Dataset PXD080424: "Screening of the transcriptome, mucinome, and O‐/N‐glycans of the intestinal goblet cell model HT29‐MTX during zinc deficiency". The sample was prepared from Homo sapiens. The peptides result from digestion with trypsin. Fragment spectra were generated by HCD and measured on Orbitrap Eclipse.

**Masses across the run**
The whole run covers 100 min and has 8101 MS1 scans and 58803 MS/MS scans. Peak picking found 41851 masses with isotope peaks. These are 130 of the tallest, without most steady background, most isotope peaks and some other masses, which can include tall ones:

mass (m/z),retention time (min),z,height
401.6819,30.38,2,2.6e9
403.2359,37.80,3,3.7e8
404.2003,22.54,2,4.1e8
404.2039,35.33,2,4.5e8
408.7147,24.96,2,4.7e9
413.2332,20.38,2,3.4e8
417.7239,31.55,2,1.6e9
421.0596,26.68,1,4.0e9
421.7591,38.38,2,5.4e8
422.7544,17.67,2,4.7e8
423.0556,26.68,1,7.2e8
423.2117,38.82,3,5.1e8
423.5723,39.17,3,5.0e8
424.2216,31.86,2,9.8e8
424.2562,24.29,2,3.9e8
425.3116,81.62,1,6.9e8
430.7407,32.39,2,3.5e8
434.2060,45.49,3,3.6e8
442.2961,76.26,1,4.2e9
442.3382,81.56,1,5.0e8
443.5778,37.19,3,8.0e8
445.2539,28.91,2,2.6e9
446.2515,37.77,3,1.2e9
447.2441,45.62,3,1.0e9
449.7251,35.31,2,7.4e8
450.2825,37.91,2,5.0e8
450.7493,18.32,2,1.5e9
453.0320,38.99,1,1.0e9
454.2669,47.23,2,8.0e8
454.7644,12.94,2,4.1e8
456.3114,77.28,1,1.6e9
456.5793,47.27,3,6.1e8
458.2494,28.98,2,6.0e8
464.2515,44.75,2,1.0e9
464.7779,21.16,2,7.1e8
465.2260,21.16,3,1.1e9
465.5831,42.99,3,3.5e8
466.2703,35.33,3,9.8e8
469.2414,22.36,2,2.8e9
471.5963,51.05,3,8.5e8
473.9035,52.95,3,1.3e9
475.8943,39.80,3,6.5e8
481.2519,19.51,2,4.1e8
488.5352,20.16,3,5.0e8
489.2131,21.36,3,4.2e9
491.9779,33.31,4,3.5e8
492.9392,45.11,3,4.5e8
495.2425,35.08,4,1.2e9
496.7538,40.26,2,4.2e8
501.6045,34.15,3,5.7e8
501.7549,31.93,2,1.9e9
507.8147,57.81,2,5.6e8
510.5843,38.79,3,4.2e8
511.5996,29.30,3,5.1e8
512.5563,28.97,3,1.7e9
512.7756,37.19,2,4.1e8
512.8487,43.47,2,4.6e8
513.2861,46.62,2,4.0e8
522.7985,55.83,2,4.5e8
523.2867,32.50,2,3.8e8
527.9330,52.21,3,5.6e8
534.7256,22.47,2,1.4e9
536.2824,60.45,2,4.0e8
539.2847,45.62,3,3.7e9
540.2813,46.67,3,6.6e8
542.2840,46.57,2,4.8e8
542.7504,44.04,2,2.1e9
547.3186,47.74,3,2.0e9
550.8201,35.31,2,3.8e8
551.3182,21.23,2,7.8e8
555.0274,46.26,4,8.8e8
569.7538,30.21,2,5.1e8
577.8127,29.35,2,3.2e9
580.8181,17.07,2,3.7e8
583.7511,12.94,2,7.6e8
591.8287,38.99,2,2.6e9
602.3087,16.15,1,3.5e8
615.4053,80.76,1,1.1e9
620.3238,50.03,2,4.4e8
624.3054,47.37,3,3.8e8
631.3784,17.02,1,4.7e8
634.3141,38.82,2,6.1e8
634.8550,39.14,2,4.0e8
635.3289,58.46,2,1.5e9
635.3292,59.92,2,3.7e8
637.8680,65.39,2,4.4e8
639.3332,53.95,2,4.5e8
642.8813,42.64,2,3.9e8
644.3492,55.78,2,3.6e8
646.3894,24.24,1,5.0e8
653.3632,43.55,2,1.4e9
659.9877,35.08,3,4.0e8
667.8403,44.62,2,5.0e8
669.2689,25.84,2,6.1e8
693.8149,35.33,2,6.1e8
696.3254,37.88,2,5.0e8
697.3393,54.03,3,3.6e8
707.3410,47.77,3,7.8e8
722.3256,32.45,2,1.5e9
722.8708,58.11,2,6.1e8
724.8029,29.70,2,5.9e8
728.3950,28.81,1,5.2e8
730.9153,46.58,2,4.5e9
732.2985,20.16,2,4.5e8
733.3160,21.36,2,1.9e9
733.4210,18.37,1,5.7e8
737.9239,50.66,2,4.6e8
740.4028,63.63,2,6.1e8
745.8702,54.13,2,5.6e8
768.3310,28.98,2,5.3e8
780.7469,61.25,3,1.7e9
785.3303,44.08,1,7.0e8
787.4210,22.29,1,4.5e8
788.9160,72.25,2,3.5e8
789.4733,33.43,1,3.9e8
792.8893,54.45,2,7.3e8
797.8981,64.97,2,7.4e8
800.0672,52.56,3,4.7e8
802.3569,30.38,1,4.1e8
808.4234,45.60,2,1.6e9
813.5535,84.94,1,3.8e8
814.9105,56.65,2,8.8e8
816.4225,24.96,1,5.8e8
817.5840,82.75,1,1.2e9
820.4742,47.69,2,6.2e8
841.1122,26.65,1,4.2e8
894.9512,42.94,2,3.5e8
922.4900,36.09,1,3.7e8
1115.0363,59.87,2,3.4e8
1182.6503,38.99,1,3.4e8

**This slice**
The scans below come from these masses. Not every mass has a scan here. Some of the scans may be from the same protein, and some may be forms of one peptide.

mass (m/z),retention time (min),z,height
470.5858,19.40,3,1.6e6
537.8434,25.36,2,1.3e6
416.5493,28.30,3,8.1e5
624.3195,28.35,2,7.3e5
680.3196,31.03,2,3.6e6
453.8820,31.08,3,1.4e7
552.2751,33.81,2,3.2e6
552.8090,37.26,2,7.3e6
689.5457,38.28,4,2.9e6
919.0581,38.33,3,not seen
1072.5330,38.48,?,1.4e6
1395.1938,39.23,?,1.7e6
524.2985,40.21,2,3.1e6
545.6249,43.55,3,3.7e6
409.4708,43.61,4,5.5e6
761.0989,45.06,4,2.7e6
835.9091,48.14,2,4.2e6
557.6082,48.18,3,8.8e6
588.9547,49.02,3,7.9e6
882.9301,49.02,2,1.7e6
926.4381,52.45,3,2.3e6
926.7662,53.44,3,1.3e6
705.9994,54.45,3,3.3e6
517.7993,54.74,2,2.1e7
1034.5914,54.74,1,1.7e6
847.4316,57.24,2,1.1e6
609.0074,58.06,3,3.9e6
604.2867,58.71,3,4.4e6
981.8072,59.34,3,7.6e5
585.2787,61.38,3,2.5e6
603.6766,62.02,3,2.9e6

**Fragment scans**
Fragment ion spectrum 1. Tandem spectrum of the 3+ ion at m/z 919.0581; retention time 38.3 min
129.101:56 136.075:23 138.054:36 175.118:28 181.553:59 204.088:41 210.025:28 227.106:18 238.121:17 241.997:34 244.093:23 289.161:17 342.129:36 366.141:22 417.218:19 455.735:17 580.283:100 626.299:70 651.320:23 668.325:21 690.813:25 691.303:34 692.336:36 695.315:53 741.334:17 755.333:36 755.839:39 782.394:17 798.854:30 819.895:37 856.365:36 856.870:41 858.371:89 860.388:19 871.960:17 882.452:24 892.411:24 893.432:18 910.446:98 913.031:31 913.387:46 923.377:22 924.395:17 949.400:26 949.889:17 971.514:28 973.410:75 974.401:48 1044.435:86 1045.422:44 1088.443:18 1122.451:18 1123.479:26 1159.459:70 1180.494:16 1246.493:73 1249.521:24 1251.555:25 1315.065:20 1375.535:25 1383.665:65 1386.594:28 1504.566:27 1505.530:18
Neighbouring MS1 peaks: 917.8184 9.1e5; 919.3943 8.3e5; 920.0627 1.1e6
What each peak is:
* 175.118 = y1 +R
* 289.161 = y2 +N
* 417.218 = y3 +Q
* 580.283 = y4 +Y
* 695.315 = y5 +D
* 858.371 = y6 +Y
* 973.410 = y7 +D
* 1044.435 = y8 +A
* 1159.459 = y9 +D
* 1246.493 = y10 +S
* 1375.535 = y11 +E
* 1504.566 = y12 +E
* 1122.451 = y18(2+)
* 668.325 = b5
* 910.446 = b7 +LE
* 455.735 = b7(2+)
* 1251.555 = b10 +PED
* 626.299 = b10(2+)
* 690.813 = b11(2+) +E
* 755.333 = b12(2+) +E
* 798.854 = b13(2+) +S
* 856.365 = b14(2+) +D
* 949.400 = b16(2+) +AD
* 1088.443 = b18(2+) +YD
* 893.432 = b7-NH3
* 882.452 = a7
* 913.387 = parent-NH3(3+)
* 342.129 = internal PED
* 136.075 = imm. Y
* 755.839 = b12(2+) iso1
* 856.870 = b14(2+) iso1
Plausible peptides:
#1 KMHDRLEPEDEESDADYDYQNR (almost certain)
Protein: Coagulation factor V (F5, P12259)

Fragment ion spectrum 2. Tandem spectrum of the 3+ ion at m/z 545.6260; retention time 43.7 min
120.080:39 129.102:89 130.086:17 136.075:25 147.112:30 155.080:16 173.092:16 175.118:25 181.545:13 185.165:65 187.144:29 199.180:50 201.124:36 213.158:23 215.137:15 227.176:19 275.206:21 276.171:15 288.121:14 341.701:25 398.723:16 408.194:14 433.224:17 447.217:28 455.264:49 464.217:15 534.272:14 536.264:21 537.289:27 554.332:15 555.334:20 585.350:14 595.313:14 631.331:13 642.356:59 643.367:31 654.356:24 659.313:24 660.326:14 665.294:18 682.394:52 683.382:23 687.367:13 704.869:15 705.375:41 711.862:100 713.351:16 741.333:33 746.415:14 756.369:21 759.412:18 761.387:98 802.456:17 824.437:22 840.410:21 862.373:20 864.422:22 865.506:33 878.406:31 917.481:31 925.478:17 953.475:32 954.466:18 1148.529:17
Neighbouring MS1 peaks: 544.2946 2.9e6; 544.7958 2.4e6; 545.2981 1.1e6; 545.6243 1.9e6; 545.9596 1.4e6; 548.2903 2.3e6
What each peak is:
* 147.112 = y1 +K
* 275.206 = y2 +K
* 585.350 = y4 +YF
* 682.394 = y5 +P
* 341.701 = y5(2+)
* 711.862 = y10(2+)
* 761.387 = y11(2+) +V
* 213.158 = b2 +IV
* 824.437 = b6
* 953.475 = b7 +E
* 129.102 = y1-H2O
* 130.086 = y1-NH3
* 643.367 = b5-H2O
* 185.165 = a2
* 925.478 = a7
* 408.194 = internal PYF
* 120.080 = imm. F
* 136.075 = imm. Y
Plausible peptides:
#1 IVYREYEPYFKK (almost certain)
Protein: Coagulation factor V (F5, P12259)

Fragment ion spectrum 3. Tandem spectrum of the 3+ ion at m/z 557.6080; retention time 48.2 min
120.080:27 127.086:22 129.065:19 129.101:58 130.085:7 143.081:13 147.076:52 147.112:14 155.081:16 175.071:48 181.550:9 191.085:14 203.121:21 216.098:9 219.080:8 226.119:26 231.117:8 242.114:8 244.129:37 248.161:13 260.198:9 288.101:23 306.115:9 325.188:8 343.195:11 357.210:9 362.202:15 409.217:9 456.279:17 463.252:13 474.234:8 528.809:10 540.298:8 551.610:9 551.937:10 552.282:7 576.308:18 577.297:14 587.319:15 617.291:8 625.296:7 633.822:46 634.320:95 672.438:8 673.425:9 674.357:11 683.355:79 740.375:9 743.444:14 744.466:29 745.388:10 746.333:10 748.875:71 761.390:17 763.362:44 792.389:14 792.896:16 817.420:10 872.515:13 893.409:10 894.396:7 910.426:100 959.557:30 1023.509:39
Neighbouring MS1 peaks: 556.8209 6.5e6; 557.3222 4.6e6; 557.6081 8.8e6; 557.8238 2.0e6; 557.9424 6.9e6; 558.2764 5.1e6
What each peak is:
* 147.112 = y1 +K
* 248.161 = y2 +T
* 362.202 = y3 +N
* 463.252 = y4 +T
* 577.297 = y5 +N
* 634.320 = y6 +G
* 763.362 = y7 +E
* 910.426 = y8 +F
* 1023.509 = y9 +I
* 576.308 = y10(2+) +K
* 633.822 = y11(2+) +D
* 683.355 = y12(2+) +V
* 748.875 = y13(2+) +M
* 792.389 = y14(2+) +S
* 175.071 = b2 +SS
* 306.115 = b3 +M
* 761.390 = b7
* 129.101 = y1-H2O
* 130.085 = y1-NH3
* 617.291 = y6-NH3
* 746.333 = y7-NH3
* 893.409 = y8-NH3
* 625.296 = y11-NH3(2+)
* 674.357 = y12-H2O(2+)
* 740.375 = y13-NH3(2+)
* 288.101 = b3-H2O
* 147.076 = a2
* 551.610 = parent-H2O(3+)
* 551.937 = parent-NH3(3+)
* 191.085 = internal SM-CO
* 203.121 = internal MV-CO
* 216.098 = internal NT
* 219.080 = internal SM
* 231.117 = internal MV
* 244.129 = internal DK
* 456.279 = internal VDKI
* 120.080 = imm. F
* 792.896 = y14(2+) iso1
Plausible peptides:
#1 SSMVDKIFEGNTNTK (almost certain)
Protein: Coagulation factor V (F5, P12259)

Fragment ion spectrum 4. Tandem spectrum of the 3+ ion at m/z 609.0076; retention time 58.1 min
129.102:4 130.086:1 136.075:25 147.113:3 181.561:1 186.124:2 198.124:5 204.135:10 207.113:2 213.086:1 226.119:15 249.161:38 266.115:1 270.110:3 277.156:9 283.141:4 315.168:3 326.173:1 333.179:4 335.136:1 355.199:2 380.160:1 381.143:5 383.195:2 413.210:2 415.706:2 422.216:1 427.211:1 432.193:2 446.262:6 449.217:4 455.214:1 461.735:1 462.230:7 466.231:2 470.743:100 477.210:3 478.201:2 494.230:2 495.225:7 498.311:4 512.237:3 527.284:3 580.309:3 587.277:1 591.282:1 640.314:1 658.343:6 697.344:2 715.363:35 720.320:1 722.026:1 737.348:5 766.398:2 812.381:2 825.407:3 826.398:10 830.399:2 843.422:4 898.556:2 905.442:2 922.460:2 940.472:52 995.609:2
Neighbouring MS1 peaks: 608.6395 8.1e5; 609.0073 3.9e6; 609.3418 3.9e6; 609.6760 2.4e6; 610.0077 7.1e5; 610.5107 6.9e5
What each peak is:
* 147.113 = y1 +K
* 898.556 = y8
* 995.609 = y9 +P
* 498.311 = y9(2+)
* 587.277 = b4
* 715.363 = b5 +K
* 830.399 = b6 +D
* 415.706 = b6(2+)
* 129.102 = y1-H2O
* 130.086 = y1-NH3
* 766.398 = b6-CH4SO
* 812.381 = b6-H2O
Plausible peptides:
#1 M[Oxidation]RPWKDPPSDLLLLK (highly likely)
Protein: Coagulation factor V (F5, P12259)

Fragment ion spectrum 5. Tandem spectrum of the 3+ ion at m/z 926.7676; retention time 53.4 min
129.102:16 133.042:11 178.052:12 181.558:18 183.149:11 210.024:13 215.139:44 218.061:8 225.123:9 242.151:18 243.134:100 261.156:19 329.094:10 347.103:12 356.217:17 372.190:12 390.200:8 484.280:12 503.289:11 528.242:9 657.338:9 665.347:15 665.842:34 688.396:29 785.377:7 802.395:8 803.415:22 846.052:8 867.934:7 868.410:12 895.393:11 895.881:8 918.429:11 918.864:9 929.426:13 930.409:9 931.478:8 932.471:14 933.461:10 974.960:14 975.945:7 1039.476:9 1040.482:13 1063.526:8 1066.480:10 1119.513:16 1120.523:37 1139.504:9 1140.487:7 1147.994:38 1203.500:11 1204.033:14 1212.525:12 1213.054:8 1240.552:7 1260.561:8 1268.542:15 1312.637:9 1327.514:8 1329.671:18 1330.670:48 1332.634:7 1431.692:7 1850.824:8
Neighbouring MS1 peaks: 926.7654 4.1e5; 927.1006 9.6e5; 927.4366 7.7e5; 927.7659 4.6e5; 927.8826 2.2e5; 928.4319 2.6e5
What each peak is:
* 261.156 = y2 +NK
* 390.200 = y3 +E
* 503.289 = y4 +I
* 688.396 = y6 +GK
* 803.415 = y7 +N[Deamidated]
* 932.471 = y8 +E
* 1063.526 = y9 +M
* 1120.523 = y10 +G
* 1330.670 = y12 +PL
* 665.842 = y12(2+)
* 1431.692 = y13 +T
* 868.410 = y16(2+) +GC[Carbamidomethyl]S
* 974.960 = y18(2+) +VN
* 1039.476 = y19(2+) +E
* 1119.513 = y20(2+) +C[Carbamidomethyl]
* 1147.994 = y21(2+) +G
* 846.052 = y23(3+) +LQ
* 243.134 = b2 +LE
* 356.217 = b3 +L
* 484.280 = b4 +Q
* 929.426 = b8
* 129.102 = y1-H2O
* 372.190 = y3-H2O
* 1312.637 = y12-H2O
* 1139.504 = y21-NH3(2+)
* 1203.500 = y22-NH3(2+)
* 225.123 = b2-H2O
* 215.139 = a2
* 218.061 = internal GC[Carbamidomethyl]
* 242.151 = internal LQ
* 329.094 = internal GC[Carbamidomethyl]E-H2O
* 347.103 = internal GC[Carbamidomethyl]E
* 133.042 = imm. C(cam)
Plausible peptides:
#1 LELQGC[Carbamidomethyl]EVNGC[Carbamidomethyl]STPLGMEN[Deamidated]GKIENK (almost certain)
Protein: Coagulation factor V (F5, P12259)

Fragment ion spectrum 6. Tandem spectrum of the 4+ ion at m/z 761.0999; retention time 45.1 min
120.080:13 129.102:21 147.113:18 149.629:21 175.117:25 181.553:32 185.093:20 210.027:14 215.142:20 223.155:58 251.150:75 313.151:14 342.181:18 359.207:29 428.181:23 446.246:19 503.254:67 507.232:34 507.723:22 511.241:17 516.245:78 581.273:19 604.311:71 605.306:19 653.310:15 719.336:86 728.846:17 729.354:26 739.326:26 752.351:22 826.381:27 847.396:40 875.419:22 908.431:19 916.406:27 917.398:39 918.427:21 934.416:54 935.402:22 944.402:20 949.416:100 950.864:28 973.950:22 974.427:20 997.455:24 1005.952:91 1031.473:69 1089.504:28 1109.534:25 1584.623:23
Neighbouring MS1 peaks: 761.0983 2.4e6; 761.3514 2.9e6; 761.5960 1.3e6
What each peak is:
* 175.117 = y1 +R
* 359.207 = y3 +PS
* 446.246 = y4 +S
* 503.254 = y5 +G
* 604.311 = y6 +T
* 719.336 = y7 +D
* 847.396 = y8 +Q
* 934.416 = y9 +S
* 1031.473 = y10 +P
* 516.245 = y10(2+)
* 251.150 = b2 +HL
* 581.273 = b5 +SQD
* 739.326 = b7 +TG
* 826.381 = b8 +S
* 949.416 = b17(2+)
* 1005.952 = b18(2+) +L
* 342.181 = y3-NH3
* 916.406 = y9-H2O
* 917.398 = y9-NH3
* 507.232 = y10-H2O(2+)
* 507.723 = y10-NH3(2+)
* 997.455 = b18-NH3(2+)
* 1089.504 = b20-NH3(2+)
* 223.155 = a2
* 185.093 = internal SP
* 313.151 = internal PSQ
* 428.181 = internal PSQD
Plausible peptides:
#1 HLSQDTGSPSGM[Oxidation]RPWEDLPSQDTGSPSR (highly likely)
Protein: Coagulation factor V (F5, P12259)

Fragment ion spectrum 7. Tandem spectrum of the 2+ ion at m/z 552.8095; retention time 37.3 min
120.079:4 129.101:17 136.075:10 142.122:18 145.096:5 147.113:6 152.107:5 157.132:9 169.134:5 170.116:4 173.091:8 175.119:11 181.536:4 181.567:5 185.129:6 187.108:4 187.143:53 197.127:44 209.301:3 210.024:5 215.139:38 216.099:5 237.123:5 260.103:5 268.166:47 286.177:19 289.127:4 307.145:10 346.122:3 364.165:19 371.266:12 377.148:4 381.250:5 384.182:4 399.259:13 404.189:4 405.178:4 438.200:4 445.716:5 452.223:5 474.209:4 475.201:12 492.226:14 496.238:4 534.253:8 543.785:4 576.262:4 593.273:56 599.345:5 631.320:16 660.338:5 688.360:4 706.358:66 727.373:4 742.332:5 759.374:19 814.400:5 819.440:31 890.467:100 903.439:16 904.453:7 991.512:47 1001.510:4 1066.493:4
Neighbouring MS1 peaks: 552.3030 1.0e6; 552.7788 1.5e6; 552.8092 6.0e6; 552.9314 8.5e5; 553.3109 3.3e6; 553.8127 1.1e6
What each peak is:
* 147.113 = y1 +K
* 307.145 = y2 +C[Carbamidomethyl]
* 364.165 = y3 +G
* 492.226 = y4 +Q
* 593.273 = y5 +T
* 706.358 = y6 +I
* 819.440 = y7 +I
* 890.467 = y8 +A
* 991.512 = y9 +T
* 215.139 = b2 +IT
* 286.177 = b3 +A
* 399.259 = b4 +I
* 129.101 = y1-H2O
* 475.201 = y4-NH3
* 197.127 = b2-H2O
* 268.166 = b3-H2O
* 381.250 = b4-H2O
* 187.143 = a2
* 371.266 = a4
* 145.096 = internal TA-CO
* 157.132 = internal AI-CO
* 173.091 = internal TA
* 185.129 = internal AI
Plausible peptides:
#1 ITAIITQGC[Carbamidomethyl]K (almost certain)
Protein: Coagulation factor V (F5, P12259)

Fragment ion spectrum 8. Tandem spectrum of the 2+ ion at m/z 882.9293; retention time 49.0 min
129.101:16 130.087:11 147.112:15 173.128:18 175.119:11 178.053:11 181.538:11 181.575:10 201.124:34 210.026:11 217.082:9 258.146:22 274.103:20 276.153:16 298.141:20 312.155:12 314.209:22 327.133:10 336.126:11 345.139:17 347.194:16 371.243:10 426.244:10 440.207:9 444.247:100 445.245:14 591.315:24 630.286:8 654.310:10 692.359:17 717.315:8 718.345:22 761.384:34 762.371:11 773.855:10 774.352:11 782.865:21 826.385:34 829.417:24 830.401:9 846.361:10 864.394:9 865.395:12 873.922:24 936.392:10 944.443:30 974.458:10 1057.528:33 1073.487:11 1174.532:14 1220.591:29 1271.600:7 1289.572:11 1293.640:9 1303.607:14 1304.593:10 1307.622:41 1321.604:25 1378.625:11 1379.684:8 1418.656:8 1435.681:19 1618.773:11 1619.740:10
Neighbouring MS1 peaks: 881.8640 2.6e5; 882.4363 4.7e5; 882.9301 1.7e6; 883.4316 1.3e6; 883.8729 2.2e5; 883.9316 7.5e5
What each peak is:
* 147.112 = y1 +K
* 276.153 = y2 +E
* 347.194 = y3 +A
* 444.247 = y4 +P
* 591.315 = y5 +F
* 692.359 = y6 +T
* 829.417 = y7 +H
* 944.443 = y8 +D
* 1057.528 = y9 +L
* 1220.591 = y10 +Y
* 1307.622 = y11 +S
* 654.310 = y11(2+)
* 1435.681 = y13 +GA
* 718.345 = y13(2+)
* 782.865 = y14(2+) +E
* 826.385 = y15(2+) +S
* 201.124 = b2 +LS
* 1073.487 = b10
* 1174.532 = b11 +T
* 1321.604 = b12 +F
* 1418.656 = b13 +P
* 129.101 = y1-H2O
* 130.087 = y1-NH3
* 258.146 = y2-H2O
* 773.855 = y14-H2O(2+)
* 774.352 = y14-NH3(2+)
* 312.155 = b3-H2O
* 173.128 = a2
* 873.922 = parent-H2O(2+)
* 217.082 = internal SE
* 274.103 = internal SEG
* 298.141 = internal PAE
* 345.139 = internal SEGA
Plausible peptides:
#1 LSEGASYLDHTFPAEK (almost certain)
Protein: Coagulation factor V (F5, P12259)

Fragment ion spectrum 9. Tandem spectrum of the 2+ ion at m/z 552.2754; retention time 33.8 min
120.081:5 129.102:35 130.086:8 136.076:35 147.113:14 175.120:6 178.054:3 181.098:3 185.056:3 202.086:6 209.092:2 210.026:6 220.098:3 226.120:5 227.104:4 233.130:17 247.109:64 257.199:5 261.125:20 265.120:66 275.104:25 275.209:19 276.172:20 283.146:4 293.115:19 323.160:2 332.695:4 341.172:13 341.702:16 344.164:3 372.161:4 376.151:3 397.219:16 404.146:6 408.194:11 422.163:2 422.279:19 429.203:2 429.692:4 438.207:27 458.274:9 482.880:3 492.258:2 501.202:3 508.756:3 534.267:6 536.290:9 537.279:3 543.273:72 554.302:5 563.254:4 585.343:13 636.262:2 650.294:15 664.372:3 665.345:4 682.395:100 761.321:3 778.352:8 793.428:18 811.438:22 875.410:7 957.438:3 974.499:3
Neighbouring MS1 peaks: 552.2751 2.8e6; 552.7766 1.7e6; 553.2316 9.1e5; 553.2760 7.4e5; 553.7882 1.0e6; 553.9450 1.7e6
Relative to scan 2, the neutral mass is about 531.32 Da lighter. Shared peaks include that scan's y1, y2, y4, y5 and y5(2+). Shifted by that mass: scan 2's b6 to 293.115 (b2 here), b7 to 422.163 (b3 here).
What each peak is:
* 147.113 = y1 +K
* 275.209 = y2 +K
* 422.279 = y3 +F
* 585.343 = y4 +Y
* 682.395 = y5 +P
* 341.702 = y5(2+)
* 811.438 = y6 +E
* 974.499 = y7 +Y
* 293.115 = b2 +EY
* 422.163 = b3 +E
* 957.438 = b7
* 129.102 = y1-H2O
* 130.086 = y1-NH3
* 257.199 = y2-H2O
* 793.428 = y6-H2O
* 397.219 = y6-H2O(2+)
* 275.104 = b2-H2O
* 404.146 = b3-H2O
* 501.202 = b4-H2O
* 265.120 = a2
* 543.273 = parent-H2O(2+)
* 209.092 = internal EP-H2O
* 227.104 = internal EP
* 233.130 = internal PY-CO
* 261.125 = internal PY
* 276.172 = internal FK
* 408.194 = internal PYF
* 536.290 = internal PYFK
* 120.081 = imm. F
* 136.076 = imm. Y
Plausible peptides:
#1 EYEPYFKK (almost certain)
Protein: Coagulation factor V (F5, P12259)

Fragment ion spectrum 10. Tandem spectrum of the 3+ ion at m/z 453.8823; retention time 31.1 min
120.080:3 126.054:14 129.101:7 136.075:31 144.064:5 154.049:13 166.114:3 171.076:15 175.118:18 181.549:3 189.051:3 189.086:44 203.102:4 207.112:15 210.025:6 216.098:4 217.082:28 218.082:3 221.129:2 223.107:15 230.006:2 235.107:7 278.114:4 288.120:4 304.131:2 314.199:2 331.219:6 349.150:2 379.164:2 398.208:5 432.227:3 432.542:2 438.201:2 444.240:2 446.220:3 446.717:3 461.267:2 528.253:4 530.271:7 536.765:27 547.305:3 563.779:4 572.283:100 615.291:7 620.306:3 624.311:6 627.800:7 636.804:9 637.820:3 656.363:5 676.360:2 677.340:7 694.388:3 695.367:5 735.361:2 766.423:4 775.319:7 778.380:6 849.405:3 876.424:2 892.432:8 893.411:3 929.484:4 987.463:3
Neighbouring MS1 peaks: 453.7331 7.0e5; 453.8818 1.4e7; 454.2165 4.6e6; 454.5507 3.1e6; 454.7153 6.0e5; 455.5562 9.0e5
What each peak is:
* 175.118 = y1 +R
* 331.219 = y2 +R
* 166.114 = y2(2+)
* 547.305 = y4 +SE
* 398.208 = y6(2+) +TF
* 536.765 = y8(2+) +YN
* 572.283 = y9(2+) +A
* 636.804 = y10(2+) +E
* 217.082 = b2 +SE
* 288.120 = b3 +A
* 314.199 = y2-NH3
* 530.271 = y4-NH3
* 676.360 = y5-H2O
* 677.340 = y5-NH3
* 778.380 = y6-NH3
* 892.432 = y7-NH3
* 446.220 = y7-H2O(2+)
* 446.717 = y7-NH3(2+)
* 528.253 = y8-NH3(2+)
* 627.800 = y10-H2O(2+)
* 189.086 = a2
* 207.112 = internal AY-CO
* 216.098 = internal NT
* 235.107 = internal AY
* 278.114 = internal YN
* 349.150 = internal AYN
* 379.164 = internal YNT
* 120.080 = imm. F
* 136.075 = imm. Y
Plausible peptides:
#1 SEAYNTFSERR (almost certain)
Protein: Coagulation factor V (F5, P12259)

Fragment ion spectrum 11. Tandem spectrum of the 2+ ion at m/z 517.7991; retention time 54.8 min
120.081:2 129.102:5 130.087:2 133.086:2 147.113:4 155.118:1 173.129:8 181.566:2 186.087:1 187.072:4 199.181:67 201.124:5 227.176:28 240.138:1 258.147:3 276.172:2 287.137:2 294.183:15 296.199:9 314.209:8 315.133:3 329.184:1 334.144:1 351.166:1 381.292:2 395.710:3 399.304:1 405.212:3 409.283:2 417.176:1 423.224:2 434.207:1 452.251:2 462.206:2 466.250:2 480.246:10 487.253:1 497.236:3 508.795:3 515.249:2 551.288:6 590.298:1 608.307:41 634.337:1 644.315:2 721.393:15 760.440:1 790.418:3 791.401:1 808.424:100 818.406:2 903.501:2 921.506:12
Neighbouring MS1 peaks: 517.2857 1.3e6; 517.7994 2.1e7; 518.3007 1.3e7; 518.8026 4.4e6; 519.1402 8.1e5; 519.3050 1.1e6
What each peak is:
* 147.113 = y1 +K
* 294.183 = y2 +F
* 423.224 = y3 +E
* 480.246 = y4 +G
* 551.288 = y5 +A
* 608.307 = y6 +G
* 721.393 = y7 +L
* 808.424 = y8 +S
* 921.506 = y9 +L
* 227.176 = b2 +LL
* 314.209 = b3 +S
* 129.102 = y1-H2O
* 130.087 = y1-NH3
* 276.172 = y2-H2O
* 405.212 = y3-H2O
* 590.298 = y6-H2O
* 790.418 = y8-H2O
* 791.401 = y8-NH3
* 395.710 = y8-H2O(2+)
* 903.501 = y9-H2O
* 452.251 = y9-H2O(2+)
* 296.199 = b3-H2O
* 409.283 = b4-H2O
* 199.181 = a2
* 508.795 = parent-H2O(2+)
* 173.129 = internal LS-CO
* 186.087 = internal GAG
* 187.072 = internal GE
* 201.124 = internal LS
* 240.138 = internal SLG-H2O
* 258.147 = internal SLG
* 315.133 = internal GAGE
* 329.184 = internal SLGA
* 334.144 = internal GEF
* 120.081 = imm. F
Plausible peptides:
#1 LLSLGAGEFK (almost certain)
Protein: Coagulation factor V (F5, P12259)

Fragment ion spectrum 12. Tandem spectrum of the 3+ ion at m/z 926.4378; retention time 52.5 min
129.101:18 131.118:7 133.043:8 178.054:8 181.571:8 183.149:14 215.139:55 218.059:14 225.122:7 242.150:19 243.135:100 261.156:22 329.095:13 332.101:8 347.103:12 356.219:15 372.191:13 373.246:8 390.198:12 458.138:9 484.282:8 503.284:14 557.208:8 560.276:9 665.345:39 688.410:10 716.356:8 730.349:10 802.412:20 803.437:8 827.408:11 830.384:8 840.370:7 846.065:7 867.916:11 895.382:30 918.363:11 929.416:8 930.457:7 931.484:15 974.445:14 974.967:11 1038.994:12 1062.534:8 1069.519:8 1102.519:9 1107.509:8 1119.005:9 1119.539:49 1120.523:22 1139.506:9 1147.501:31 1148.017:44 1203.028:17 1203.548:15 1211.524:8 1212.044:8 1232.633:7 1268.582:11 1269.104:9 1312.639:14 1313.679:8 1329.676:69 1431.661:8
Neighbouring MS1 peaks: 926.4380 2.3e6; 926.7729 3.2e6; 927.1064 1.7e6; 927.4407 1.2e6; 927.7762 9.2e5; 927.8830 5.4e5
Compared with scan 5, this peptide measures about 0.99 Da lighter. Shared peaks include scan 5's b2, b3, b4, y2, y3, y4 and y6. Moved by the same mass, divided by the ion's charge: that scan's y8 to 931.484, y9 to 1062.534, y10 to 1119.539, y12 to 1329.676, y12(2+) to 665.345.
What each peak is:
* 261.156 = y2 +NK
* 390.198 = y3 +E
* 503.284 = y4 +I
* 688.410 = y6 +GK
* 931.484 = y8 +EN
* 1062.534 = y9 +M
* 1119.539 = y10 +G
* 560.276 = y10(2+)
* 1232.633 = y11 +L
* 1329.676 = y12 +P
* 665.345 = y12(2+)
* 867.916 = y16(2+)
* 1038.994 = y19(2+) +EVN
* 1119.005 = y20(2+) +C[Carbamidomethyl]
* 1147.501 = y21(2+) +G
* 1211.524 = y22(2+) +Q
* 243.135 = b2 +LE
* 356.219 = b3 +L
* 484.282 = b4 +Q
* 830.384 = b7 +GC[Carbamidomethyl]E
* 129.101 = y1-H2O
* 372.191 = y3-H2O
* 1102.519 = y10-NH3
* 1312.639 = y12-NH3
* 1203.028 = y22-NH3(2+)
* 225.122 = b2-H2O
* 215.139 = a2
* 218.059 = internal GC[Carbamidomethyl]
* 242.150 = internal LQ
* 329.095 = internal GC[Carbamidomethyl]E-H2O
* 332.101 = internal NGC[Carbamidomethyl]
* 347.103 = internal GC[Carbamidomethyl]E
* 133.043 = imm. C(cam)
Plausible peptides:
#1 LELQGC[Carbamidomethyl]EVNGC[Carbamidomethyl]STPLGMENGKIENK (almost certain)
Protein: Coagulation factor V (F5, P12259)

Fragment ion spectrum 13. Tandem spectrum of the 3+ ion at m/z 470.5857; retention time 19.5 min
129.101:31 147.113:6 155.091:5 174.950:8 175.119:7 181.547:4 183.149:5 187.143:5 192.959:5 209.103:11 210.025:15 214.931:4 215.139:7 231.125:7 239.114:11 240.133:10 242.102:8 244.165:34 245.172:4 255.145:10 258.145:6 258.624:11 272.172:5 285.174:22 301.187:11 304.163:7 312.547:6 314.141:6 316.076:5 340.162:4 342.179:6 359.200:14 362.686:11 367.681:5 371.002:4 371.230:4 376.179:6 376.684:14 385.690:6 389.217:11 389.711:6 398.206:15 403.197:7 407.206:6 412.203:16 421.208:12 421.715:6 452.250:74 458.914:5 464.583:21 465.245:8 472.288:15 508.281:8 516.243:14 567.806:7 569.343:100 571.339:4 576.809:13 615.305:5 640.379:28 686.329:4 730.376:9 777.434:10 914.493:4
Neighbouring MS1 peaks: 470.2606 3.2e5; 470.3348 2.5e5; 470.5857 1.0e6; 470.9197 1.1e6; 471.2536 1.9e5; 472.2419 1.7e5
What each peak is:
* 175.119 = y1 +R
* 272.172 = y2 +P
* 359.200 = y3 +S
* 472.288 = y4 +L
* 569.343 = y5 +P
* 285.174 = y5(2+)
* 640.379 = y6 +A
* 777.434 = y7 +H
* 389.217 = y7(2+)
* 914.493 = y8 +H
* 508.281 = y9(2+) +T
* 576.809 = y10(2+) +H
* 258.145 = b2 +EK
* 385.690 = b6(2+)
* 421.208 = b7(2+) +A
* 255.145 = y2-NH3
* 342.179 = y3-NH3
* 567.806 = y10-H2O(2+)
* 240.133 = b2-H2O
* 615.305 = b5-H2O
* 376.684 = b6-H2O(2+)
* 412.203 = b7-H2O(2+)
* 464.583 = parent-H2O(3+)
* 209.103 = internal HA
* 239.114 = internal HT
Plausible peptides:
#1 EKHTHHAPLSPR (almost certain)
Protein: Coagulation factor V (F5, P12259)

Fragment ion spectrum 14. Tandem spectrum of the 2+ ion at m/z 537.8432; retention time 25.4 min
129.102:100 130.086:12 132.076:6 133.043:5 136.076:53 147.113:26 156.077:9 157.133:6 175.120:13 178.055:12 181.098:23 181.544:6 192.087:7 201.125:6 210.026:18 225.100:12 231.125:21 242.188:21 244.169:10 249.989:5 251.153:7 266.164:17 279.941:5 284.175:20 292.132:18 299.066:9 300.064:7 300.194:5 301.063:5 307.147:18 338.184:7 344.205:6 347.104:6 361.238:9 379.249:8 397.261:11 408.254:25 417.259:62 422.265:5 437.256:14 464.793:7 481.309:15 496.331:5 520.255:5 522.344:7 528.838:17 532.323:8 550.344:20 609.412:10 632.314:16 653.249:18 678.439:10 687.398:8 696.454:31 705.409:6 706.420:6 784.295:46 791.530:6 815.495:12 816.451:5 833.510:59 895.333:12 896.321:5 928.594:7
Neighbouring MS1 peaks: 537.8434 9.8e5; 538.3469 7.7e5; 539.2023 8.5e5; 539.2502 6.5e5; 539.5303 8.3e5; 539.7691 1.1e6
What each peak is:
* 147.113 = y1 +K
* 284.175 = y2 +H
* 397.261 = y3 +L
* 496.331 = y4 +V
* 609.412 = y5 +L
* 696.454 = y6 +S
* 833.510 = y7 +H
* 417.259 = y7(2+)
* 481.309 = y8(2+) +K
* 242.188 = b2 +LK
* 379.249 = b3 +H
* 678.439 = b6 +SLV
* 791.530 = b7 +L
* 928.594 = b8 +H
* 464.793 = b8(2+)
* 130.086 = y1-NH3
* 266.164 = y2-H2O
* 815.495 = y7-H2O
* 408.254 = y7-H2O(2+)
* 361.238 = b3-H2O
* 528.838 = parent-H2O(2+)
* 300.194 = internal SLV
* 338.184 = internal HSL
* 437.256 = internal HSLV
Plausible peptides:
#1 LKHSLVLHK (almost certain)
Protein: Coagulation factor V (F5, P12259)

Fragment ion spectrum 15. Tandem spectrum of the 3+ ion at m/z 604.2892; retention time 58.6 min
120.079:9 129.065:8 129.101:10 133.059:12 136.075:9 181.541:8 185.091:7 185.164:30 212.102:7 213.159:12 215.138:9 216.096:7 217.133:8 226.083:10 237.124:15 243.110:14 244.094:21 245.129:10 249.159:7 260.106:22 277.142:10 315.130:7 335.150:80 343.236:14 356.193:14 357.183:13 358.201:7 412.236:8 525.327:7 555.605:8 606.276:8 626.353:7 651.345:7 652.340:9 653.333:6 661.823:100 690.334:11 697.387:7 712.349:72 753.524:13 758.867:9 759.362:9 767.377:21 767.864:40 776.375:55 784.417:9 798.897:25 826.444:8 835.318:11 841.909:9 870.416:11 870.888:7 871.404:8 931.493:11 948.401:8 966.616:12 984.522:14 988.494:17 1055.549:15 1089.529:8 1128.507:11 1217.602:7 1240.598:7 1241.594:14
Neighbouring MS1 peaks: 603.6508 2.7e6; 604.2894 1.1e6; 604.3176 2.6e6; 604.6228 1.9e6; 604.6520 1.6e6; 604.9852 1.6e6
What each peak is:
* 335.150 = y2 +C[Carbamidomethyl]R
* 606.276 = y4 +RD
* 661.823 = y10(2+)
* 712.349 = y11(2+) +T
* 776.375 = y12(2+) +Q
* 841.909 = y13(2+) +M
* 870.416 = y14(2+) +G
* 129.065 = b2 +AG
* 260.106 = b3 +M
* 835.318 = y6-NH3
* 948.401 = y7-NH3
* 767.377 = y12-H2O(2+)
* 767.864 = y12-NH3(2+)
* 217.133 = internal PF-CO
* 245.129 = internal PF
* 120.079 = imm. F
Plausible peptides:
#1 AGMQTPFLIMDRDC[Carbamidomethyl]R (almost certain)
Protein: Coagulation factor V (F5, P12259)

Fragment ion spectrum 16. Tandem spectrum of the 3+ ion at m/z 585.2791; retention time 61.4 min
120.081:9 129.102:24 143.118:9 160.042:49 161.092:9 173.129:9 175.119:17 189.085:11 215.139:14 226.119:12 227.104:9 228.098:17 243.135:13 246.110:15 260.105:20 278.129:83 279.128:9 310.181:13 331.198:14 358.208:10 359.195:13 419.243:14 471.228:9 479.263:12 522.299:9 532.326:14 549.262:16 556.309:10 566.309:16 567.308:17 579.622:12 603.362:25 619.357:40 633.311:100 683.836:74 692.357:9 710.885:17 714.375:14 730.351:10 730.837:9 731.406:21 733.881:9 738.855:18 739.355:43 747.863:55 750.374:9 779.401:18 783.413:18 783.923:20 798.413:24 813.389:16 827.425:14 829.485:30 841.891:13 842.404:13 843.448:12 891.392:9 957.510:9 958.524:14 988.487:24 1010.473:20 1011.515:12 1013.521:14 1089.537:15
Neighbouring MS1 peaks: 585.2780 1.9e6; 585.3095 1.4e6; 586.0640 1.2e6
Compared with scan 15, the neutral mass is about 57.03 Da lighter. Shared peaks include scan 15's b3. Shifted by that mass, divided by the ion's charge: that scan's y10(2+) to 633.311, y11(2+) to 683.836, y12(2+) to 747.863, y13(2+) to 813.389, y14(2+) to 841.891.
What each peak is:
* 175.119 = y1 +R
* 278.129 = y2 +C
* 549.262 = y4 +RD
* 633.311 = y10(2+)
* 683.836 = y11(2+) +T
* 747.863 = y12(2+) +Q
* 813.389 = y13(2+) +M
* 841.891 = y14(2+) +G
* 260.105 = b3 +AGM
* 738.855 = b13(2+)
* 891.392 = y7-NH3
* 739.355 = y12-NH3(2+)
* 730.351 = b13-NH3(2+)
* 120.081 = imm. F
Plausible peptides:
#1 AGMQTPFLIMDRDCR (almost certain)
Protein: Coagulation factor V (F5, P12259)

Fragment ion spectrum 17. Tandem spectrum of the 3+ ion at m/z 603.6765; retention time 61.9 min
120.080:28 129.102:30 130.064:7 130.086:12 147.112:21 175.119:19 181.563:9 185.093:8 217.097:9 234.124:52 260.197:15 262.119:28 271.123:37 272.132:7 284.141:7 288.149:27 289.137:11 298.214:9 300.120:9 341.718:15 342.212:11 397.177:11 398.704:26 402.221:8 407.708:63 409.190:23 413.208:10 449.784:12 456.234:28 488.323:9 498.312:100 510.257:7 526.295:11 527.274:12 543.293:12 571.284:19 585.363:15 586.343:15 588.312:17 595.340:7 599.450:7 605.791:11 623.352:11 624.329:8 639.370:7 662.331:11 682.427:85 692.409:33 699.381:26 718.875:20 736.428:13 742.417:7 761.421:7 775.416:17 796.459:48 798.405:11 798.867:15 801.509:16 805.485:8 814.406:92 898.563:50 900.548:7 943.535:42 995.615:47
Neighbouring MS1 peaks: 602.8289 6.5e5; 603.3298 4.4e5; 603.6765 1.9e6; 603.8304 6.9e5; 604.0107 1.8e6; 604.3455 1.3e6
Relative to scan 4, the neutral mass is about 15.99 Da lighter. The peaks in common include that scan's y1, y8, y9 and y9(2+). Moved by the same mass, divided by the ion's charge: that scan's b4 to 571.284, b5 to 699.381, b6 to 814.406, b6(2+) to 407.708.
What each peak is:
* 147.112 = y1 +K
* 260.197 = y2 +L
* 599.450 = y5 +LLL
* 801.509 = y7 +SD
* 898.563 = y8 +P
* 449.784 = y8(2+)
* 995.615 = y9 +P
* 498.312 = y9(2+)
* 288.149 = b2 +MR
* 571.284 = b4 +PW
* 699.381 = b5 +K
* 814.406 = b6 +D
* 407.708 = b6(2+)
* 456.234 = b7(2+) +P
* 605.791 = b10(2+) +PSD
* 662.331 = b11(2+) +L
* 718.875 = b12(2+) +L
* 775.416 = b13(2+) +L
* 129.102 = y1-H2O
* 130.086 = y1-NH3
* 271.123 = b2-NH3
* 398.704 = b6-H2O(2+)
* 185.093 = internal PS
* 284.141 = internal PW
* 300.120 = internal PSD
* 510.257 = internal PPSDL
* 639.370 = internal PSDLLL
Plausible peptides:
#1 MRPWKDPPSDLLLLK (almost certain)
Protein: Coagulation factor V (F5, P12259)
Likely co-fragmented peptide: NFFNPPIISR [z=2] - y1 175.119, b2 262.119, b3 409.190, y4 488.323, y6 682.427, y8 943.535

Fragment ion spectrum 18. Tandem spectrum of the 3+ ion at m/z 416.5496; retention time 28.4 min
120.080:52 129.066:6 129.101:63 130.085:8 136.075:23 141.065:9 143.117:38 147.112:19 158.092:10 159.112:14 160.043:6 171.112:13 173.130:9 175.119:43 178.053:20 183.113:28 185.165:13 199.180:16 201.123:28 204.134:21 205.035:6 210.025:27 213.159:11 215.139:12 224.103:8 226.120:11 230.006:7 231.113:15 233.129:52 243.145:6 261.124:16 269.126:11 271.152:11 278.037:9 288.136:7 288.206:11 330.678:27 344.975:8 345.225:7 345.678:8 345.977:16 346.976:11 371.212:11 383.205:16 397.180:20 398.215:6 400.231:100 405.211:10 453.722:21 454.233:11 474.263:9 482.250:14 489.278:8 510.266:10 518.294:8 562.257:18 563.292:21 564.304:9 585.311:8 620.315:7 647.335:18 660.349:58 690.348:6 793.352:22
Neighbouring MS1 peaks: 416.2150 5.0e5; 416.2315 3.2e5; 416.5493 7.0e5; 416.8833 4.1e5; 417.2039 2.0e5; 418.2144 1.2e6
What each peak is:
* 147.112 = y1 +K
* 204.134 = y2 +G
* 562.257 = y5 +DQD
* 690.348 = y6 +K
* 345.678 = y6(2+)
* 793.352 = y7 +C
* 397.180 = y7(2+)
* 453.722 = y8(2+) +L
* 510.266 = y9(2+) +I
* 129.101 = y1-H2O
* 130.085 = y1-NH3
* 201.123 = a2
Plausible peptides:
#1 EVILCKDQDGK (almost certain)
Protein: Syntenin-1 (SDCBP, O00560)

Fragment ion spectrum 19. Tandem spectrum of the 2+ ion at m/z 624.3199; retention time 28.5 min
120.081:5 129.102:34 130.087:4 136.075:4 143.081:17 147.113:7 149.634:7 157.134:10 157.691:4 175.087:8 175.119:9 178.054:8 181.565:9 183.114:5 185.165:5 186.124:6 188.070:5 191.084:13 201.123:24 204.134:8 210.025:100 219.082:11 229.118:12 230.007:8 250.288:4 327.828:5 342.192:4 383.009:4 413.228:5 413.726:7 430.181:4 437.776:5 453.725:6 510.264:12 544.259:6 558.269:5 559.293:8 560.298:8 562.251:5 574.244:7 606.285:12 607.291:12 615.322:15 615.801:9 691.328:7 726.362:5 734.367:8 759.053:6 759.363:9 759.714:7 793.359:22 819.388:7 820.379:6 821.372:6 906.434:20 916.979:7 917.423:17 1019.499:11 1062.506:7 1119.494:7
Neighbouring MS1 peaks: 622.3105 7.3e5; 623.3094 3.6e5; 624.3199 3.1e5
Same neutral mass as scan 18, in a different charge state and at about the same time. Shared peaks include that scan's y1, y2, y5, y7, y8(2+) and y9(2+).
What each peak is:
* 147.113 = y1 +K
* 204.134 = y2 +G
* 562.251 = y5 +DQD
* 793.359 = y7 +CK
* 906.434 = y8 +L
* 453.725 = y8(2+)
* 510.264 = y9(2+) +I
* 229.118 = b2 +EV
* 129.102 = y1-H2O
* 130.087 = y1-NH3
* 186.124 = y2-H2O
* 201.123 = a2
* 615.801 = parent-NH3(2+)
Plausible peptides:
#1 EVILCKDQDGK (almost certain)
Protein: Syntenin-1 (SDCBP, O00560)

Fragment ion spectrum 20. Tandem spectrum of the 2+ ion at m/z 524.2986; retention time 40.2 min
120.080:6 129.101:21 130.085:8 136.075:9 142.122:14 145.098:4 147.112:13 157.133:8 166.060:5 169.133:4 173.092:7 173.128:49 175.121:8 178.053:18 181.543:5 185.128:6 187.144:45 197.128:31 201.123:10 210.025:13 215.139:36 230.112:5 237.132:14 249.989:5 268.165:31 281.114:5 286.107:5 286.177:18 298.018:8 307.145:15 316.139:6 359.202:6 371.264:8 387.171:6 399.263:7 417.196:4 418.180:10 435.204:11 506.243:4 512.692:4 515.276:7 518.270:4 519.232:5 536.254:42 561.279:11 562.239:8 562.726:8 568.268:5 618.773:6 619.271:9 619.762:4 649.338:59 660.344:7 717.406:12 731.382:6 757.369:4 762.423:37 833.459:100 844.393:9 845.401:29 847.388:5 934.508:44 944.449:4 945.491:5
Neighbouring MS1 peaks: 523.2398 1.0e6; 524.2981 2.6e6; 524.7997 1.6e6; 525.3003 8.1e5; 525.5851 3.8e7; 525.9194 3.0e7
Against scan 7, this peptide measures about 57.02 Da lighter. Shared peaks include scan 7's b2, b3, b4 and y1. Shifted by that mass: that scan's y3 to 307.145, y4 to 435.204, y5 to 536.254, y6 to 649.338, y7 to 762.423.
What each peak is:
* 147.112 = y1 +K
* 307.145 = y3 +GC
* 435.204 = y4 +Q
* 536.254 = y5 +T
* 649.338 = y6 +I
* 762.423 = y7 +I
* 833.459 = y8 +A
* 934.508 = y9 +T
* 215.139 = b2 +IT
* 286.177 = b3 +A
* 399.263 = b4 +I
* 129.101 = y1-H2O
* 130.085 = y1-NH3
* 417.196 = y4-H2O
* 418.180 = y4-NH3
* 197.128 = b2-H2O
* 268.165 = b3-H2O
* 187.144 = a2
* 371.264 = a4
* 145.098 = internal TA-CO
* 157.133 = internal AI-CO
* 173.092 = internal TA
* 185.128 = internal AI
Plausible peptides:
#1 ITAIITQGCK (almost certain)
Protein: Coagulation factor V (F5, P12259)

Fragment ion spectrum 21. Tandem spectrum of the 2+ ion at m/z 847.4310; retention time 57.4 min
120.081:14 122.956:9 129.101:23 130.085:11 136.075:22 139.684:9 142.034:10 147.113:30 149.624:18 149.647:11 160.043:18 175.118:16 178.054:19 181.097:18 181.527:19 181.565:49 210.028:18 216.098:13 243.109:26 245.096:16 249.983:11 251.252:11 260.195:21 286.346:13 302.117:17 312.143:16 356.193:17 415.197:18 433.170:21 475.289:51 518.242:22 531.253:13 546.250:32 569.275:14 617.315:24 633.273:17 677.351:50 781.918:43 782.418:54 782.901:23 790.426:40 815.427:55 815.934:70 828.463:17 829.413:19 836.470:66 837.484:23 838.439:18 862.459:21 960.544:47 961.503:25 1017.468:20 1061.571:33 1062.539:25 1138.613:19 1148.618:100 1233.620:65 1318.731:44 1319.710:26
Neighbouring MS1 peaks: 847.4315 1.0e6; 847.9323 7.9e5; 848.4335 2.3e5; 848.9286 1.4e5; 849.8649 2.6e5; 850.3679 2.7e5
What each peak is:
* 147.113 = y1 +K
* 260.195 = y2 +I
* 475.289 = y4 +SQ
* 677.351 = y6 +SD
* 790.426 = y7 +I
* 960.544 = y9 +GI
* 1061.571 = y10 +T
* 1148.618 = y11 +S
* 1318.731 = y13 +GL
* 245.096 = b2 +M[Oxidation]P
* 546.250 = b5 +MGL
* 633.273 = b6 +S
* 129.101 = y1-H2O
* 130.085 = y1-NH3
* 181.097 = b2-CH4SO
* 569.275 = b6-CH4SO
* 815.427 = parent-CH4SO(2+)
* 838.439 = parent-H2O(2+)
* 815.934 = parent-CH4SO(2+) iso1
Plausible peptides:
#1 M[Oxidation]PMGLSTGIISDSQIK (more likely than not)
#2 MPM[Oxidation]GLSTGIISDSQIK (less likely)
Protein: Coagulation factor V (F5, P12259)

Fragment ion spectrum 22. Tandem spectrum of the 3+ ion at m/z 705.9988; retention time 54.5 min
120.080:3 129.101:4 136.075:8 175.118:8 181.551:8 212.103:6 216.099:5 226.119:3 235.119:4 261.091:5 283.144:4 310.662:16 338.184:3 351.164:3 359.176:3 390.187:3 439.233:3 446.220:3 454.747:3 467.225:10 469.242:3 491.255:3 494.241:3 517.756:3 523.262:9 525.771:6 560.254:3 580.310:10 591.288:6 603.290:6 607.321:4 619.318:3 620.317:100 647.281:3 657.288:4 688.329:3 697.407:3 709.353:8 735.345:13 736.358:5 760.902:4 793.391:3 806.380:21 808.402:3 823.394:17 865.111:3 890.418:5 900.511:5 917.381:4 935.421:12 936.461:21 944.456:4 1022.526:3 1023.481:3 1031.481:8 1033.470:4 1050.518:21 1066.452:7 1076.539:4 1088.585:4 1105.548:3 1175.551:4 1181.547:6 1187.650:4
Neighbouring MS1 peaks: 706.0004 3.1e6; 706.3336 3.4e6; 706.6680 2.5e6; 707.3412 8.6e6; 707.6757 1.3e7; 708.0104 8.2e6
What each peak is:
* 175.118 = y1 +R
* 338.184 = y2 +Y
* 523.262 = y4 +GQ
* 620.317 = y5 +P
* 310.662 = y5(2+)
* 735.345 = y6 +D
* 806.380 = y7 +A
* 935.421 = y8 +E
* 1066.452 = y9 +M
* 467.225 = b4
* 580.310 = b5 +I
* 709.353 = b6 +E
* 823.394 = b7 +N
* 1050.518 = b9 +LN
* 525.771 = b9(2+)
* 1181.547 = b10 +M
* 591.288 = b10(2+)
* 603.290 = y5-NH3
* 359.176 = y6-H2O(2+)
* 647.281 = b11-NH3(2+)
* 439.233 = a4
* 1022.526 = a9
* 261.091 = internal ME
* 136.075 = imm. Y
Plausible peptides:
#1 SELHIENLNMEADPGQYR (almost certain)
Protein: Basigin (BSG, P35613)

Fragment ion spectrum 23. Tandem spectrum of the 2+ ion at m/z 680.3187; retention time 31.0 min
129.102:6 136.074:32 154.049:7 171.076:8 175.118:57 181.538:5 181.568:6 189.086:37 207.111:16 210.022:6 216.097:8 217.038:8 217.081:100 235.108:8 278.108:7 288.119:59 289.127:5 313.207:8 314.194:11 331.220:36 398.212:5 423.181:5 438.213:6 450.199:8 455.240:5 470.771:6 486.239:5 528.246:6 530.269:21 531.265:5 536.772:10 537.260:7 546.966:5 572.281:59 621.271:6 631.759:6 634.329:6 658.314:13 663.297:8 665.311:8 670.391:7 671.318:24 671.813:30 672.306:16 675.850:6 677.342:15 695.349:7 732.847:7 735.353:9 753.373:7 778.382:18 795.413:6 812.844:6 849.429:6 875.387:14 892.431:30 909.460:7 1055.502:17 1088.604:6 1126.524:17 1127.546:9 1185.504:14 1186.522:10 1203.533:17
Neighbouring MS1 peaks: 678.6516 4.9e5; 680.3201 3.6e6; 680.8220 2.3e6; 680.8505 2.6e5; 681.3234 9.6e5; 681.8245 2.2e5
The same neutral mass as scan 10, at another charge and at about the same time. The peaks in common include scan 10's b2, b3, y1, y2, y6(2+), y8(2+) and y9(2+).
What each peak is:
* 175.118 = y1 +R
* 331.220 = y2 +R
* 795.413 = y6
* 398.212 = y6(2+)
* 909.460 = y7 +N
* 536.772 = y8(2+) +Y
* 572.281 = y9(2+) +A
* 217.081 = b2 +SE
* 288.119 = b3 +A
* 1185.504 = b10
* 313.207 = y2-H2O
* 314.194 = y2-NH3
* 530.269 = y4-NH3
* 677.342 = y5-NH3
* 778.382 = y6-NH3
* 892.431 = y7-NH3
* 1055.502 = y8-NH3
* 528.246 = y8-NH3(2+)
* 1126.524 = y9-NH3
* 189.086 = a2
* 671.318 = parent-H2O(2+)
* 671.813 = parent-NH3(2+)
* 207.111 = internal AY-CO
* 216.097 = internal NT
* 235.108 = internal AY
* 450.199 = internal AYNT
* 136.074 = imm. Y
Plausible peptides:
#1 SEAYNTFSERR (almost certain)
Protein: Coagulation factor V (F5, P12259)

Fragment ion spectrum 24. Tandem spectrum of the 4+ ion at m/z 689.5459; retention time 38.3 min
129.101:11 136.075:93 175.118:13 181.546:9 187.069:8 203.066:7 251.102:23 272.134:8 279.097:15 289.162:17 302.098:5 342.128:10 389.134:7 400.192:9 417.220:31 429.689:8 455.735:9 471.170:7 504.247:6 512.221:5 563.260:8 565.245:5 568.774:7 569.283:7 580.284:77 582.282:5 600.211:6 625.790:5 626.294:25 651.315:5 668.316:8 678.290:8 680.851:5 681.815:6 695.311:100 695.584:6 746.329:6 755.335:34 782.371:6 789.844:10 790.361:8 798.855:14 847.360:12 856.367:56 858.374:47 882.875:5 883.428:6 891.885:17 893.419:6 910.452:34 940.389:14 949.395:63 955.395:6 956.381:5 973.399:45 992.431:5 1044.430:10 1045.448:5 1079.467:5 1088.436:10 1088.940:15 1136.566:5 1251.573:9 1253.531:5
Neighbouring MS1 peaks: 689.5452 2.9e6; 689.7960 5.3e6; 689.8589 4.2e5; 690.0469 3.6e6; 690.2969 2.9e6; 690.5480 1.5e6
The same neutral mass as scan 1, in a different charge state and at about the same time. The peaks in common include that scan's y1, y2, y3, y4, y5, y6, y7 and y8.
What each peak is:
* 175.118 = y1 +R
* 289.162 = y2 +N
* 417.220 = y3 +Q
* 580.284 = y4 +Y
* 695.311 = y5 +D
* 858.374 = y6 +Y
* 429.689 = y6(2+)
* 973.399 = y7 +D
* 1044.430 = y8 +A
* 512.221 = b4
* 668.316 = b5 +R
* 910.452 = b7 +LE
* 455.735 = b7(2+)
* 1136.566 = b9 +PE
* 568.774 = b9(2+)
* 1251.573 = b10 +D
* 626.294 = b10(2+)
* 755.335 = b12(2+) +EE
* 798.855 = b13(2+) +S
* 856.367 = b14(2+) +D
* 891.885 = b15(2+) +A
* 949.395 = b16(2+) +D
* 1088.436 = b18(2+) +YD
* 272.134 = y2-NH3
* 400.192 = y3-NH3
* 563.260 = y4-NH3
* 678.290 = y5-NH3
* 955.395 = y7-H2O
* 956.381 = y7-NH3
* 893.419 = b7-NH3
* 681.815 = b11-H2O(2+)
* 746.329 = b12-H2O(2+)
* 789.844 = b13-H2O(2+)
* 847.360 = b14-H2O(2+)
* 882.875 = b15-H2O(2+)
* 940.389 = b16-H2O(2+)
* 187.069 = internal DA
* 203.066 = internal SD
* 251.102 = internal DY-CO
* 279.097 = internal DY
* 302.098 = internal DAD
* 342.128 = internal PED
* 471.170 = internal EPED
* 600.211 = internal PEDEE
* 136.075 = imm. Y
* 1088.940 = b18(2+) iso1
Plausible peptides:
#1 KMHDRLEPEDEESDADYDYQNR (almost certain)
Protein: Coagulation factor V (F5, P12259)

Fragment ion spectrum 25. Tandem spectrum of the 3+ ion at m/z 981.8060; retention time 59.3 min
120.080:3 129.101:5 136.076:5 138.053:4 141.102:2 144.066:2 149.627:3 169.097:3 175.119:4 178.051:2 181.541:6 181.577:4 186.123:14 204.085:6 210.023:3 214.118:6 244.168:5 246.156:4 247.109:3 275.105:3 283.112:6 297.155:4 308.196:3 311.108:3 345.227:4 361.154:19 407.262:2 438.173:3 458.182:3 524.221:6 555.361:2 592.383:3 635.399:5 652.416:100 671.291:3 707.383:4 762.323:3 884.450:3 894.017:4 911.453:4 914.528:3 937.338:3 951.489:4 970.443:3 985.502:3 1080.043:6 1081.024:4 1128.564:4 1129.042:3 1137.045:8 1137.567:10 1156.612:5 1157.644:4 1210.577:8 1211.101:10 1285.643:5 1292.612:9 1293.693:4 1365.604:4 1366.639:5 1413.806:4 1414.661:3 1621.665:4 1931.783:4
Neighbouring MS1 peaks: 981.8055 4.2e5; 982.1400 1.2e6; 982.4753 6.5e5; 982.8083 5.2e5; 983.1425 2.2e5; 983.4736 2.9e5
What each peak is:
* 175.119 = y1 +R
* 246.156 = y2 +A
* 345.227 = y3 +V
* 555.361 = y5 +PI
* 652.416 = y6 +P
* 1156.612 = y10
* 1285.643 = y11 +E
* 707.383 = y12(2+) +K
* 1080.043 = y20(2+)
* 1137.045 = y21(2+) +N
* 1210.577 = y22(2+) +F
* 214.118 = b2 +NV
* 361.154 = b3 +M[Oxidation]
* 524.221 = b4 +Y
* 671.291 = b5 +F
* 635.399 = y6-NH3
* 985.502 = y18-H2O(2+)
* 1128.564 = y21-NH3(2+)
* 297.155 = b3-CH4SO
* 186.123 = a2
* 247.109 = internal VM[Oxidation]
* 283.112 = internal M[Oxidation]Y-CO
* 308.196 = internal PPI
* 311.108 = internal M[Oxidation]Y
* 120.080 = imm. F
* 136.076 = imm. Y
Plausible peptides:
#1 NVM[Oxidation]YFNGNSDASTIKENQFDPPIVAR (almost certain)
Protein: Coagulation factor V (F5, P12259)

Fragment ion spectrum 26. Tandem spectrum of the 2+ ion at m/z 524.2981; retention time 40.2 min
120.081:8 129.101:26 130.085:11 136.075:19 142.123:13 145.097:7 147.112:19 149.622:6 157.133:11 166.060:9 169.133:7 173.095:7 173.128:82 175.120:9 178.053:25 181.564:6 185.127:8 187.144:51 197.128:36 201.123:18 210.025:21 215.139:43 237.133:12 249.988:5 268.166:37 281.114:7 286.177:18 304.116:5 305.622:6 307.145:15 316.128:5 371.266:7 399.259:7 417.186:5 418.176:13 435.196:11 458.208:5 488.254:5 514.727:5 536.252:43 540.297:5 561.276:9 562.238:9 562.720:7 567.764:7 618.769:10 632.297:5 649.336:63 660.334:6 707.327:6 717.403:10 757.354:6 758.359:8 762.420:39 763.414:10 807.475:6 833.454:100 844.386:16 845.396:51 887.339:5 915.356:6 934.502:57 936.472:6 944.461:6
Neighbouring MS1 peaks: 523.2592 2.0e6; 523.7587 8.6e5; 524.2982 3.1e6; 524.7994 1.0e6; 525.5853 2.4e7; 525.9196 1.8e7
Same precursor as scan 20 and at about the same time. Shared peaks include scan 20's y1, y3, y4, y5, y6, y7, y8 and y9.
What each peak is:
* 147.112 = y1 +K
* 307.145 = y3 +GC
* 435.196 = y4 +Q
* 536.252 = y5 +T
* 649.336 = y6 +I
* 762.420 = y7 +I
* 833.454 = y8 +A
* 934.502 = y9 +T
* 215.139 = b2 +IT
* 286.177 = b3 +A
* 399.259 = b4 +I
* 129.101 = y1-H2O
* 130.085 = y1-NH3
* 418.176 = y4-NH3
* 632.297 = y6-NH3
* 197.128 = b2-H2O
* 268.166 = b3-H2O
* 187.144 = a2
* 371.266 = a4
* 157.133 = internal AI-CO
* 185.127 = internal AI
Plausible peptides:
#1 ITAIITQGCK (almost certain)
Protein: Coagulation factor V (F5, P12259)

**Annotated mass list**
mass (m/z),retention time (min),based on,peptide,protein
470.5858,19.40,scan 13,EKHTHHAPLSPR,F5
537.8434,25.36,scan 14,LKHSLVLHK,F5
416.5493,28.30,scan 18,EVILCKDQDGK,SDCBP
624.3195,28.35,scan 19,EVILCKDQDGK,SDCBP
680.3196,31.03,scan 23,SEAYNTFSERR,F5
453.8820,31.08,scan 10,SEAYNTFSERR,F5
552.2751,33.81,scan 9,EYEPYFKK,F5
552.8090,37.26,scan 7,ITAIITQGC[Carbamidomethyl]K,F5
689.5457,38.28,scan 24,KMHDRLEPEDEESDADYDYQNR,F5
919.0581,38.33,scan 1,KMHDRLEPEDEESDADYDYQNR,F5
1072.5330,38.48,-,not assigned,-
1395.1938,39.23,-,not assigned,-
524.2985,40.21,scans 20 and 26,ITAIITQGCK,F5
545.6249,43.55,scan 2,IVYREYEPYFKK,F5
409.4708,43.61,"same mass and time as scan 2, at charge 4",IVYREYEPYFKK,F5
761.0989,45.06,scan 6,HLSQDTGSPSGM[Oxidation]RPWEDLPSQDTGSPSR,F5
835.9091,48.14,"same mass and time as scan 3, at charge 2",SSMVDKIFEGNTNTK,F5
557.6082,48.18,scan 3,SSMVDKIFEGNTNTK,F5
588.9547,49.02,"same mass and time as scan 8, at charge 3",LSEGASYLDHTFPAEK,F5
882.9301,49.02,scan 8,LSEGASYLDHTFPAEK,F5
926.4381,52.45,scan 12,LELQGC[Carbamidomethyl]EVNGC[Carbamidomethyl]STPLGMENGKIENK,F5
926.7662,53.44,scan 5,LELQGC[Carbamidomethyl]EVNGC[Carbamidomethyl]STPLGMEN[Deamidated]GKIENK,F5
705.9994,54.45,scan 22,SELHIENLNMEADPGQYR,BSG
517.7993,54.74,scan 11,LLSLGAGEFK,F5
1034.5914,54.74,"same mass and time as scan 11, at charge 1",LLSLGAGEFK,F5
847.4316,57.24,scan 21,M[Oxidation]PMGLSTGIISDSQIK (site uncertain),F5
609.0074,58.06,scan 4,M[Oxidation]RPWKDPPSDLLLLK,F5
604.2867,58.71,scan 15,AGMQTPFLIMDRDC[Carbamidomethyl]R,F5
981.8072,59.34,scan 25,NVM[Oxidation]YFNGNSDASTIKENQFDPPIVAR,F5
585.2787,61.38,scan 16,AGMQTPFLIMDRDCR,F5
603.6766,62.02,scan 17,MRPWKDPPSDLLLLK,F5

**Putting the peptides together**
- Scans 1, 2, 3, 4, 5, 6, 7, 8, 9, 10, 11, 12, 13, 14, 15, 16, 17, 20, 21, 23, 24, 25 and 26: 16 peptides of Coagulation factor V (F5, P12259). These scans cover residues 64-75, 122-137, 708-729, 849-858, 893-935, 1035-1046, 1053-1072, 1894-1924, 2014-2039, 2056-2080, 2133-2142 and 2171-2185 of its 2224 residues.